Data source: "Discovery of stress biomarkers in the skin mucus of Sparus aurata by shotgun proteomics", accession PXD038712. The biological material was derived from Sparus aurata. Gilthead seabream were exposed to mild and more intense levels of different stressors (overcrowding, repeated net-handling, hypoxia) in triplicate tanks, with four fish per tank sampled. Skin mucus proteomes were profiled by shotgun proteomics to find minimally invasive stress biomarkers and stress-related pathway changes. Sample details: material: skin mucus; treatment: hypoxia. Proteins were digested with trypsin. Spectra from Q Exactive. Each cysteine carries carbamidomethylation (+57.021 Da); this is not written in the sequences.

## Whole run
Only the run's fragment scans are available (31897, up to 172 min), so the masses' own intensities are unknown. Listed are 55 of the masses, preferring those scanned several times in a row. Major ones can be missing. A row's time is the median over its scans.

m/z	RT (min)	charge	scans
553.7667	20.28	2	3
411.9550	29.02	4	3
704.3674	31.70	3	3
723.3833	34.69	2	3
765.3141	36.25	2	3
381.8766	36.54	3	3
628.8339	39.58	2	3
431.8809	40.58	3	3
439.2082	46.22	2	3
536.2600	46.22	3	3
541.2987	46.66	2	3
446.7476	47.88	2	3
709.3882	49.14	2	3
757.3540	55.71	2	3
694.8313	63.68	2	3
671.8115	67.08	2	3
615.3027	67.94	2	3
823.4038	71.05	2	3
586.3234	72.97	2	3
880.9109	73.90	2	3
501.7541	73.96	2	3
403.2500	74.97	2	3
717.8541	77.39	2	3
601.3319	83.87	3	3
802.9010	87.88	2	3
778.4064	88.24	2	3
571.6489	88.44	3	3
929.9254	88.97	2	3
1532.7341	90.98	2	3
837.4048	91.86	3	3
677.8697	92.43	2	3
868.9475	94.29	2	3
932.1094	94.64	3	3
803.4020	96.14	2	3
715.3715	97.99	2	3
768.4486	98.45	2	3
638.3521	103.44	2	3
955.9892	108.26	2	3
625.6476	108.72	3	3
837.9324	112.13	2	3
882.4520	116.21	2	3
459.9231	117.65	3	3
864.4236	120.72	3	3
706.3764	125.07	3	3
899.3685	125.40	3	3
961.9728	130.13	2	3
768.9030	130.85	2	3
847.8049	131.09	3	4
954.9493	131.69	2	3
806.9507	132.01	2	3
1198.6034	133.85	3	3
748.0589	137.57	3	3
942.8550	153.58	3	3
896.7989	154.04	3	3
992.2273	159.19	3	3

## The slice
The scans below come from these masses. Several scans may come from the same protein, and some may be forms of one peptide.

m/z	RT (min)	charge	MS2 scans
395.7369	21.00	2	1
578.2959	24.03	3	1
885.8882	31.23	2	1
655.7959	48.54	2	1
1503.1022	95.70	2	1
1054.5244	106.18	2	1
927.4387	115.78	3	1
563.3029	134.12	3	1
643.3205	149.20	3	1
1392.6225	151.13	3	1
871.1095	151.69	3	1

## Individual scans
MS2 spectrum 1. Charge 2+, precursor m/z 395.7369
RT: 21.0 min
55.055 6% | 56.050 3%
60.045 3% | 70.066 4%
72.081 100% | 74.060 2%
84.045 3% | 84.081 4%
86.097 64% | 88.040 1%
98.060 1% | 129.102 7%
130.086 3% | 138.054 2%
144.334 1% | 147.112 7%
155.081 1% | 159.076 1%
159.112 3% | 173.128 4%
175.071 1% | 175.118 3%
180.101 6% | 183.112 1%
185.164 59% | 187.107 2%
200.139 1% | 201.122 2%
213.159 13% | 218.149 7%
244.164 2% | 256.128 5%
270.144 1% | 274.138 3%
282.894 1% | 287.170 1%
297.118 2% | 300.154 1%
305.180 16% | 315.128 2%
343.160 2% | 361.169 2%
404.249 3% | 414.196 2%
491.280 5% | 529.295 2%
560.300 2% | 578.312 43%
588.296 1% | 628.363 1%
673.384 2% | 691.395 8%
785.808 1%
Candidate: VLSSVSAK, probability 0.99
From: 14-3-3 domain-containing protein (ywhaq, A0A671YNB7)
Marked peaks:
147.112 → y1 +K
218.149 → y2 +A
305.180 → y3 +S
404.249 → y4 +V
491.280 → y5 +S
578.312 → y6 +S
691.395 → y7 +L
213.159 → b2 +VL
129.102 → y1-H2O
130.086 → y1-NH3
200.139 → y2-H2O
201.122 → y2-NH3
287.170 → y3-H2O
560.300 → y6-H2O
673.384 → y7-H2O
185.164 → a2
159.076 → internal SA
159.112 → internal SV-CO
175.071 → internal SS
187.107 → internal SV
256.128 → internal SSV-H2O
274.138 → internal SSV
361.169 → internal SSVS
60.045 → imm S
72.081 → imm V
84.081 → imm K-NH3
86.097 → imm L/I

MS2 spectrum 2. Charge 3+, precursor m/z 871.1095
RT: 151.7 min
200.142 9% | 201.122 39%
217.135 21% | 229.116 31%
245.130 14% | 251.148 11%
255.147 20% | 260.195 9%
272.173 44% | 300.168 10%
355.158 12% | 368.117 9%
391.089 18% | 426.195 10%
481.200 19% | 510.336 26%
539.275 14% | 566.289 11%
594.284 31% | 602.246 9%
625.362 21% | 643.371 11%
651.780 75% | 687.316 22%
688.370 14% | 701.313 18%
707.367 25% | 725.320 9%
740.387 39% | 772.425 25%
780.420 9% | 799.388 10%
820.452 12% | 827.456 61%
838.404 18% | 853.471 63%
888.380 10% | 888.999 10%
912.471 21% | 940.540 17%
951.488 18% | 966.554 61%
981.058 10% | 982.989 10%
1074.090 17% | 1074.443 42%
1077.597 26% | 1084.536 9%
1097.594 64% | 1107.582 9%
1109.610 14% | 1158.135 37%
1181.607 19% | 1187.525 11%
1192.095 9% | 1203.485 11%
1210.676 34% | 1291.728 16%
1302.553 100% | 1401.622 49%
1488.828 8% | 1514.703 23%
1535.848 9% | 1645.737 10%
Candidate: VEGELRDICDDVLMLLDDHLIK, probability 0.99
From: 14-3-3 domain-containing protein (ywhaq, A0A671YNB7)
Marked peaks:
260.195 → y2 +IK
510.336 → y4 +HL
625.362 → y5 +D
740.387 → y6 +D
853.471 → y7 +L
966.554 → y8 +L
1097.594 → y9 +M
1210.676 → y10 +L
1192.095 → y20++
229.116 → b2 +VE
799.388 → b7
912.471 → b8 +I
1187.525 → b10 +CD
1302.553 → b11 +D
651.780 → b11++
1401.622 → b12 +V
701.313 → b12++
1514.703 → b13 +L
1645.737 → b14 +M
1291.728 → y11-H2O
201.122 → a2
217.135 → internal LM-CO
245.130 → internal LM
251.148 → internal HL
368.117 → internal DDH
391.089 → internal CDD
481.200 → internal LDDH

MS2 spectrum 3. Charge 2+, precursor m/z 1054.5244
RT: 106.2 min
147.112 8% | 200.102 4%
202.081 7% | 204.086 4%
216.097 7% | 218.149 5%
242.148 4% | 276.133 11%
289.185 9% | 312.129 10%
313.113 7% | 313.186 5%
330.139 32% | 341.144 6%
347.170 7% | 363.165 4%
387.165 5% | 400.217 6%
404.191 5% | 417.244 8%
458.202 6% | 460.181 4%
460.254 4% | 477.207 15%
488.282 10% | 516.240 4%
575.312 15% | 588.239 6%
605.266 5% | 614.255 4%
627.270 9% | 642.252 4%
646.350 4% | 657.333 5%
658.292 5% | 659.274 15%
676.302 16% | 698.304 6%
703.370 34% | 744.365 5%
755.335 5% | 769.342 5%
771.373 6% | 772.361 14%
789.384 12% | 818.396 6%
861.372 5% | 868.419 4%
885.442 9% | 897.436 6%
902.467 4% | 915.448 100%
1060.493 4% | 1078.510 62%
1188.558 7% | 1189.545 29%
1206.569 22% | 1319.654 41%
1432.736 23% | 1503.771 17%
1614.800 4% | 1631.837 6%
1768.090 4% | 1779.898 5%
Candidate: NSQFQALLQYPDGASAQAAK, probability 0.99
From: Polypyrimidine tract-binding protein 1 (PTBP1, A0A671UKX6)
Marked peaks:
147.112 → y1 +K
218.149 → y2 +A
289.185 → y3 +A
417.244 → y4 +Q
488.282 → y5 +A
575.312 → y6 +S
646.350 → y7 +A
703.370 → y8 +G
818.396 → y9 +D
915.448 → y10 +P
1078.510 → y11 +Y
1206.569 → y12 +Q
1319.654 → y13 +L
1432.736 → y14 +L
1503.771 → y15 +A
1631.837 → y16 +Q
202.081 → b2 +NS
330.139 → b3 +Q
477.207 → b4 +F
605.266 → b5 +Q
676.302 → b6 +A
789.384 → b7 +L
902.467 → b8 +L
400.217 → y4-NH3
897.436 → y10-H2O
1060.493 → y11-H2O
1188.558 → y12-H2O
1189.545 → y12-NH3
1614.800 → y16-NH3
312.129 → b3-H2O
313.113 → b3-NH3
460.181 → b4-NH3
588.239 → b5-NH3
658.292 → b6-H2O
659.274 → b6-NH3
771.373 → b7-H2O
772.361 → b7-NH3
885.442 → b8-NH3
200.102 → internal QA
216.097 → internal SQ
242.148 → internal LQ
276.133 → internal QF
313.186 → internal QAL
341.144 → internal PDGA
347.170 → internal FQA
363.165 → internal SQF
404.191 → internal QFQ
460.254 → internal FQAL

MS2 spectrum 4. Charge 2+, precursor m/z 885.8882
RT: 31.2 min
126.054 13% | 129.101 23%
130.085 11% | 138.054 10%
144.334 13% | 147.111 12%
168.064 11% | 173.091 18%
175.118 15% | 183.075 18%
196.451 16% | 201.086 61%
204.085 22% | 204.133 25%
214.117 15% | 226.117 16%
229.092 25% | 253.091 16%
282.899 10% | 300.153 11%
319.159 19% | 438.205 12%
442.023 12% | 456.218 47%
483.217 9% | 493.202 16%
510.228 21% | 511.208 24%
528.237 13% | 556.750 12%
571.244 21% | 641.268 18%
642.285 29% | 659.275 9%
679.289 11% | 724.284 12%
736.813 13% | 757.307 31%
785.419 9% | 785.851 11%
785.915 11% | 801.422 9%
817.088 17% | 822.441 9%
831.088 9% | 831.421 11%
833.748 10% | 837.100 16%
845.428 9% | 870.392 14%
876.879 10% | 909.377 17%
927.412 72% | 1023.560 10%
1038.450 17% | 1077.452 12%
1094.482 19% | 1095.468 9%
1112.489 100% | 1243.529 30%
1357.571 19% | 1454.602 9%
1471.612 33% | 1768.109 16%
Candidate: EAVNNMGQGLDADHDGK, probability 0.99
From: S100 calcium binding protein U (s100u, A0A671UU33)
Marked peaks:
147.111 → y1 +K
204.133 → y2 +G
319.159 → y3 +D
456.218 → y4 +H
571.244 → y5 +D
642.285 → y6 +A
757.307 → y7 +D
870.392 → y8 +L
927.412 → y9 +G
1112.489 → y11 +GQ
556.750 → y11++
1243.529 → y12 +M
1357.571 → y13 +N
679.289 → y13++
1471.612 → y14 +N
785.851 → y15++ +V
201.086 → b2 +EA
300.153 → b3 +V
528.237 → b5 +NN
659.275 → b6 +M
129.101 → y1-H2O
130.085 → y1-NH3
438.205 → y4-H2O
1038.450 → y10-NH3
1094.482 → y11-H2O
1095.468 → y11-NH3
183.075 → b2-H2O
510.228 → b5-H2O
511.208 → b5-NH3
641.268 → b6-H2O
173.091 → a2
876.879 → precursor-H2O++
214.117 → internal VN
229.092 → internal NN
253.091 → internal DH

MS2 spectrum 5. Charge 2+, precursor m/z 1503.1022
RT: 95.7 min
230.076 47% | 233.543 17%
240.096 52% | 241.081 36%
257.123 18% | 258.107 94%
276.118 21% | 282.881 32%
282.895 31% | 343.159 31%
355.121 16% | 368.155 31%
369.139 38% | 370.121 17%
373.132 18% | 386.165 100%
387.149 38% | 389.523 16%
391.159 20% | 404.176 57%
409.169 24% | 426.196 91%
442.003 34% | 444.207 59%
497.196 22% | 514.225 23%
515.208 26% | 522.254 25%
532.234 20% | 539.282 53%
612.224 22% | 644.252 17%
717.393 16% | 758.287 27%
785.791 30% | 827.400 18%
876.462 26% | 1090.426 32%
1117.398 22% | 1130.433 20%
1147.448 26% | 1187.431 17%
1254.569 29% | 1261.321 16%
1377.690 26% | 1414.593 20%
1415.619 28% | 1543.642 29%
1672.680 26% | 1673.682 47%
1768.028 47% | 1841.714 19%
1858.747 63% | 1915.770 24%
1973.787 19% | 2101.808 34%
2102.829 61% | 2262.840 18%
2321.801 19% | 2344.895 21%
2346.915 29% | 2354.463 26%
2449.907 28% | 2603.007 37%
Candidate: DNLTLWTSDHACEEGEGGEGGEEQQEQ, probability 0.99
From: 14-3-3 domain-containing protein (ywhaq, A0A671YNB7)
Marked peaks:
276.118 → y2 +EQ
404.176 → y3 +Q
532.234 → y4 +Q
1090.426 → y10
1147.448 → y11 +G
2262.840 → y21
230.076 → b2 +DN
343.159 → b3 +L
444.207 → b4 +T
1254.569 → b11
1414.593 → b12 +C
1543.642 → b13 +E
1672.680 → b14 +E
1858.747 → b16 +GE
1915.770 → b17 +G
258.107 → y2-H2O
386.165 → y3-H2O
387.149 → y3-NH3
514.225 → y4-H2O
515.208 → y4-NH3
644.252 → y5-NH3
426.196 → b4-H2O
539.282 → b5-H2O
1841.714 → b16-NH3
257.123 → internal QQ
373.132 → internal EGEG
1673.682 → b14 13C

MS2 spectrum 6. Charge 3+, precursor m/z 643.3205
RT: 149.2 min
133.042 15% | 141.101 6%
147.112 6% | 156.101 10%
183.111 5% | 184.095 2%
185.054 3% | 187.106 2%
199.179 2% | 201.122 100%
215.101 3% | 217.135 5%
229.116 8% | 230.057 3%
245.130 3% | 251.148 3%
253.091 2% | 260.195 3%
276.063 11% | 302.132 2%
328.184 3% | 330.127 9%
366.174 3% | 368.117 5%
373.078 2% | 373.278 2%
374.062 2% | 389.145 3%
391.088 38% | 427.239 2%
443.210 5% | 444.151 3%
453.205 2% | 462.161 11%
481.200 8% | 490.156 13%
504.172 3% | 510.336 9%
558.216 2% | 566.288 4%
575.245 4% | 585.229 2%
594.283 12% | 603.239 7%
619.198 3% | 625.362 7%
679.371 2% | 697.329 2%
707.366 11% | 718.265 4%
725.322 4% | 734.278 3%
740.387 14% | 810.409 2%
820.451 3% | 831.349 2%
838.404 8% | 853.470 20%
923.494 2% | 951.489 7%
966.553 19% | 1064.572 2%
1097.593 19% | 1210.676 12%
Compared with scan 2, the neutral mass is about 683.37 Da lighter. Shared peaks include scan 2's y2, y4, y5, y6, y7, y8, y9 and y10. Shifted by that mass: scan 2's b11 to 619.198 (b5 here), b12 to 718.265 (b6 here), b13 to 831.349 (b7 here).
Candidate: DICDDVLMLLDDHLIK, probability 0.99
From: 14-3-3 domain-containing protein (ywhaq, A0A671YNB7)
Marked peaks:
147.112 → y1 +K
260.195 → y2 +I
373.278 → y3 +L
510.336 → y4 +H
625.362 → y5 +D
740.387 → y6 +D
853.470 → y7 +L
427.239 → y7++
966.553 → y8 +L
1097.593 → y9 +M
1210.676 → y10 +L
229.116 → b2 +DI
389.145 → b3 +C
504.172 → b4 +D
619.198 → b5 +D
718.265 → b6 +V
831.349 → b7 +L
201.122 → a2
187.106 → internal DV-CO
215.101 → internal DV
217.135 → internal LM-CO
245.130 → internal LM
251.148 → internal HL
253.091 → internal DH
276.063 → internal CD
328.184 → internal DVL
330.127 → internal DDV
366.174 → internal DHL
368.117 → internal DDH
391.088 → internal CDD
443.210 → internal DDVL
481.200 → internal LDDH
490.156 → internal CDDV
133.042 → imm C(cam)

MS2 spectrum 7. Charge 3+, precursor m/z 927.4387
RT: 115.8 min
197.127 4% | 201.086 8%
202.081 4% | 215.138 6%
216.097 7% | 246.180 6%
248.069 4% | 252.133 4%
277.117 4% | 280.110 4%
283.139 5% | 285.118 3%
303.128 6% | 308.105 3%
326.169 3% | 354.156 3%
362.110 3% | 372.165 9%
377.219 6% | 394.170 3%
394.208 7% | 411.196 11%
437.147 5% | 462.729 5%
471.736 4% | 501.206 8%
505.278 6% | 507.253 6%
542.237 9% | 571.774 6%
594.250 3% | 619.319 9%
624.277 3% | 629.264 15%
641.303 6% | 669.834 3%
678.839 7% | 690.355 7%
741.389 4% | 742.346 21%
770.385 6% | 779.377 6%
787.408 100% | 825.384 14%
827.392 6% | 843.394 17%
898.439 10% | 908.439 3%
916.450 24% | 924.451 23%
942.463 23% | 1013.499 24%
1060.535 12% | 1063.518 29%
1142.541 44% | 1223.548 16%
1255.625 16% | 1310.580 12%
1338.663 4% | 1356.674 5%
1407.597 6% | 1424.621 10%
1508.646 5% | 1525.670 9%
Candidate: AYHEQLTVAEITNSCFEPANQMVK, probability 0.99
From: a variant or close relative of Tubulin alpha 4b (LOC115585223, A0A671UXR6)
Marked peaks:
246.180 → y2 +VK
377.219 → y3 +M
505.278 → y4 +Q
619.319 → y5 +N
690.355 → y6 +A
787.408 → y7 +P
394.208 → y7++
916.450 → y8 +E
1063.518 → y9 +F
1223.548 → y10 +C
1310.580 → y11 +S
1424.621 → y12 +N
1525.670 → y13 +T
372.165 → b3 +AYH
501.206 → b4 +E
629.264 → b5 +Q
742.346 → b6 +L
843.394 → b7 +T
942.463 → b8 +V
471.736 → b8++
1013.499 → b9 +A
507.253 → b9++
1142.541 → b10 +E
571.774 → b10++
1255.625 → b11 +I
1356.674 → b12 +T
678.839 → b12++
779.377 → b14++ +NS
770.385 → y7-NH3
898.439 → y8-H2O
1407.597 → y12-NH3
1508.646 → y13-NH3
354.156 → b3-H2O
825.384 → b7-H2O
924.451 → b8-H2O
462.729 → b8-H2O++
1338.663 → b12-H2O
669.834 → b12-H2O++
197.127 → internal LT-H2O
201.086 → internal AE
202.081 → internal NS
215.138 → internal LT
216.097 → internal TN
248.069 → internal SC
277.117 → internal FE
280.110 → internal CF-CO
283.139 → internal PAN
285.118 → internal TNS-H2O
303.128 → internal TNS
308.105 → internal CF
362.110 → internal NSC
411.196 → internal PANQ
437.147 → internal CFE
542.237 → internal PANQM
641.303 → internal PANQMV

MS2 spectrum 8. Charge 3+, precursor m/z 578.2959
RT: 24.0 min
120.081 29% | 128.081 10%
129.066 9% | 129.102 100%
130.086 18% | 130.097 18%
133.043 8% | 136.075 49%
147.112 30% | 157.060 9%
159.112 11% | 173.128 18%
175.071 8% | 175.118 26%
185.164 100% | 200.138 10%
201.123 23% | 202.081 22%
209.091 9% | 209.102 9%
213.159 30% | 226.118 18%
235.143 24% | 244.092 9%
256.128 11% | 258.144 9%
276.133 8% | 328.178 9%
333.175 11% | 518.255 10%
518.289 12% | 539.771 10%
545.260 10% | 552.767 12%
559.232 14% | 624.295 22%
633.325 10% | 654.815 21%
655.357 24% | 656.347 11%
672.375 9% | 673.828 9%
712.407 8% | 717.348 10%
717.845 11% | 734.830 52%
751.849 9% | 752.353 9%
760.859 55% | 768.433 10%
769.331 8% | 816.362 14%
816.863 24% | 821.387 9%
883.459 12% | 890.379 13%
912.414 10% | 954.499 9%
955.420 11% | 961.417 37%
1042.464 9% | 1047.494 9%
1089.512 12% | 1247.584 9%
Against scan 1, this peptide measures about 942.41 Da heavier. Recurring here: that scan's b2 and y1. Shifted by that mass: scan 1's y3 to 1247.584 (y12 here).
Candidate: VLSSVSAKAEQDNAGEK, probability 0.99
From: 14-3-3 domain-containing protein (ywhaq, A0A671YNB7)
Marked peaks:
147.112 → y1 +K
333.175 → y3 +GE
518.255 → y5 +NA
890.379 → y8 +EQD
961.417 → y9 +A
1089.512 → y10 +K
545.260 → y10++
1247.584 → y12 +SA
624.295 → y12++
673.828 → y13++ +V
717.348 → y14++ +S
760.859 → y15++ +S
213.159 → b2 +VL
129.102 → y1-H2O
130.086 → y1-NH3
258.144 → y2-H2O
751.849 → y15-H2O++
752.353 → y15-NH3++
185.164 → a2
717.845 → y14++ 13C

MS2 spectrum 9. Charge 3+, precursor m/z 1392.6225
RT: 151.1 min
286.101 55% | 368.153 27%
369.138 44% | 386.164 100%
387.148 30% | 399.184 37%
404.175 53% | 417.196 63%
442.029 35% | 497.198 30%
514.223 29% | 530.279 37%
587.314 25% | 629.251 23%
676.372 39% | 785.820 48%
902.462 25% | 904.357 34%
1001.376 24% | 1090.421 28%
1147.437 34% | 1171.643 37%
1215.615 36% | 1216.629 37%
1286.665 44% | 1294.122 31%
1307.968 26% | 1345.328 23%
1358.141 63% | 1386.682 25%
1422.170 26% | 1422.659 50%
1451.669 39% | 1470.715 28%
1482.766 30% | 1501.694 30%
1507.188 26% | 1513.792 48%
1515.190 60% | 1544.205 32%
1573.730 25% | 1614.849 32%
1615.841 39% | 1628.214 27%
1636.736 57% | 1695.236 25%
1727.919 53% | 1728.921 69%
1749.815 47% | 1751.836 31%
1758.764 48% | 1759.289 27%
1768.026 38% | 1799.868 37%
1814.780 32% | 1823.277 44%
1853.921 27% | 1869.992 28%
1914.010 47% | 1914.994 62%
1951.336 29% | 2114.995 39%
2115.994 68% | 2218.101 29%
Against scan 5, the neutral mass is about 1170.66 Da heavier. The peaks in common include that scan's y3, y10 and y11. Shifted by that mass: that scan's b3 to 1513.792 (b13 here), b4 to 1614.849 (b14 here).
Candidate: DSTLIMQLLRDNLTLWTSDHACEEGEGGEGGEEQQEQ, probability 0.90
From: 14-3-3 domain-containing protein (ywhaq, A0A671YNB7)
Marked peaks:
404.175 → y3 +QEQ
904.357 → y8
1090.421 → y10 +GE
1147.437 → y11 +G
417.196 → b4
530.279 → b5 +I
902.462 → b8 +MQL
1171.643 → b10 +LR
1286.665 → b11 +D
1513.792 → b13 +NL
1614.849 → b14 +T
1727.919 → b15 +L
1914.010 → b16 +W
1422.170 → b24++
1515.190 → b26++ +GE
1636.736 → b29++ +GGE
386.164 → y3-H2O
387.148 → y3-NH3
514.223 → y4-H2O
1814.780 → y32-H2O++
286.101 → b3-H2O
399.184 → b4-H2O
1628.214 → b29-NH3++
1615.841 → b14 13C
1728.921 → b15 13C

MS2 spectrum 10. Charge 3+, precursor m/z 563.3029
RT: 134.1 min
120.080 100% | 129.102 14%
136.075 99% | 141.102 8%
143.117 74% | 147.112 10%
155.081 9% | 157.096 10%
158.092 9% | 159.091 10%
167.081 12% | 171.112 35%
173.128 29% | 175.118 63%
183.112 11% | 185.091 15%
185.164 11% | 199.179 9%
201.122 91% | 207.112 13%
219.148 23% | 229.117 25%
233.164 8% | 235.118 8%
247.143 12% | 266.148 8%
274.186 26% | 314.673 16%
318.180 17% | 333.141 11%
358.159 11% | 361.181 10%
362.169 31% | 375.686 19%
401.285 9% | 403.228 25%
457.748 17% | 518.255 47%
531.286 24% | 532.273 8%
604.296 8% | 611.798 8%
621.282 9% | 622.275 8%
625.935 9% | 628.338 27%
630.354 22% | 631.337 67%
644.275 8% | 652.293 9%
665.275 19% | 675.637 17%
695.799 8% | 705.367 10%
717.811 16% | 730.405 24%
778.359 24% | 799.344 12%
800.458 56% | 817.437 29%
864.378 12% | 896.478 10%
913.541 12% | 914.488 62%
Candidate: AVFVDLEPSVIDEVR, probability 0.99
From: a variant or close relative of Tubulin alpha 4b (LOC115585223, A0A671UXR6)
Marked peaks:
175.118 → y1 +R
274.186 → y2 +V
403.228 → y3 +E
518.255 → y4 +D
631.337 → y5 +I
730.405 → y6 +V
817.437 → y7 +S
914.488 → y8 +P
457.748 → y8++
171.112 → b2 +AV
318.180 → b3 +F
532.273 → b5 +VD
158.092 → y1-NH3
896.478 → y8-H2O
143.117 → a2
157.096 → internal PS-CO
167.081 → internal PS-H2O
185.091 → internal PS
201.122 → internal DL-CO
219.148 → internal VF-CO
229.117 → internal DL
247.143 → internal VF
358.159 → internal DLE
362.169 → internal FVD
120.080 → imm F

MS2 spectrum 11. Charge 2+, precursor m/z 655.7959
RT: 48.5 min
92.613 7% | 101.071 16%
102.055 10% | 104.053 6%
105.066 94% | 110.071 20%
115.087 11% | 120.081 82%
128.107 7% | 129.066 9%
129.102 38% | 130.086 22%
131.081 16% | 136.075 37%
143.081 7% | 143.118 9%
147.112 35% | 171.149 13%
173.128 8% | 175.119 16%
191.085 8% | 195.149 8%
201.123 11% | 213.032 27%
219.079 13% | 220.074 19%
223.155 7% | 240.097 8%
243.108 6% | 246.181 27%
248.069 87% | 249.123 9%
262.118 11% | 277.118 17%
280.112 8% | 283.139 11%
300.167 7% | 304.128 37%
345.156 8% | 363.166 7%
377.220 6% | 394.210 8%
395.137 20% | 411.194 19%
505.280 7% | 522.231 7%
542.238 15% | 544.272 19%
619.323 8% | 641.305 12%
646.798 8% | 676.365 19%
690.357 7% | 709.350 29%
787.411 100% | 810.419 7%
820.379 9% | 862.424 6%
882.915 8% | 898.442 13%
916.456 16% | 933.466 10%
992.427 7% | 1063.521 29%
Compared with scan 7, the neutral mass is about 1469.72 Da lighter. Shared peaks include that scan's y3, y4, y5, y6, y7, y7++, y8 and y9.
Candidate: SCFEPANQMVK, probability 0.99
From: a variant or close relative of Tubulin alpha 4b (LOC115585223, A0A671UXR6)
Marked peaks:
147.112 → y1 +K
246.181 → y2 +V
377.220 → y3 +M
505.280 → y4 +Q
619.323 → y5 +N
690.357 → y6 +A
787.411 → y7 +P
394.210 → y7++
916.456 → y8 +E
1063.521 → y9 +F
248.069 → b2 +SC
395.137 → b3 +F
129.102 → y1-H2O
130.086 → y1-NH3
898.442 → y8-H2O
220.074 → a2
243.108 → internal NQ
249.123 → internal FE-CO
277.118 → internal FE
283.139 → internal PAN
542.238 → internal PANQM
641.305 → internal PANQMV
101.071 → imm Q
102.055 → imm E
104.053 → imm M
120.081 → imm F

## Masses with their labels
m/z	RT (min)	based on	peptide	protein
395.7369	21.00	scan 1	VLSSVSAK	ywhaq
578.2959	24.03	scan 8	VLSSVSAKAEQDNAGEK	ywhaq
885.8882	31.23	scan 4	EAVNNMGQGLDADHDGK	s100u
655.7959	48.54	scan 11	SCFEPANQMVK	a variant or close relative of Tubulin alpha 4b (A0A671UXR6)
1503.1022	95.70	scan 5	DNLTLWTSDHACEEGEGGEGGEEQQEQ	ywhaq
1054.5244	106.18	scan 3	NSQFQALLQYPDGASAQAAK	PTBP1
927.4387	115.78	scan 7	AYHEQLTVAEITNSCFEPANQMVK	a variant or close relative of Tubulin alpha 4b (A0A671UXR6)
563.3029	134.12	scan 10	AVFVDLEPSVIDEVR	a variant or close relative of Tubulin alpha 4b (A0A671UXR6)
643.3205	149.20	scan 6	DICDDVLMLLDDHLIK	ywhaq
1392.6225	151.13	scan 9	DSTLIMQLLRDNLTLWTSDHACEEGEGGEGGEEQQEQ	ywhaq
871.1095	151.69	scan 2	VEGELRDICDDVLMLLDDHLIK	ywhaq

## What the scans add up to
- Scans 1, 2, 5, 6, 8 and 9: 6 peptides of 14-3-3 domain-containing protein (ywhaq, A0A671YNB7). These scans cover residues 62-78, 99-120 and 231-267 of its 267 residues.
- Scans 7, 10 and 11: 3 peptides of Tubulin alpha 4b (LOC115585223, A0A671UXR6) or of its close relatives.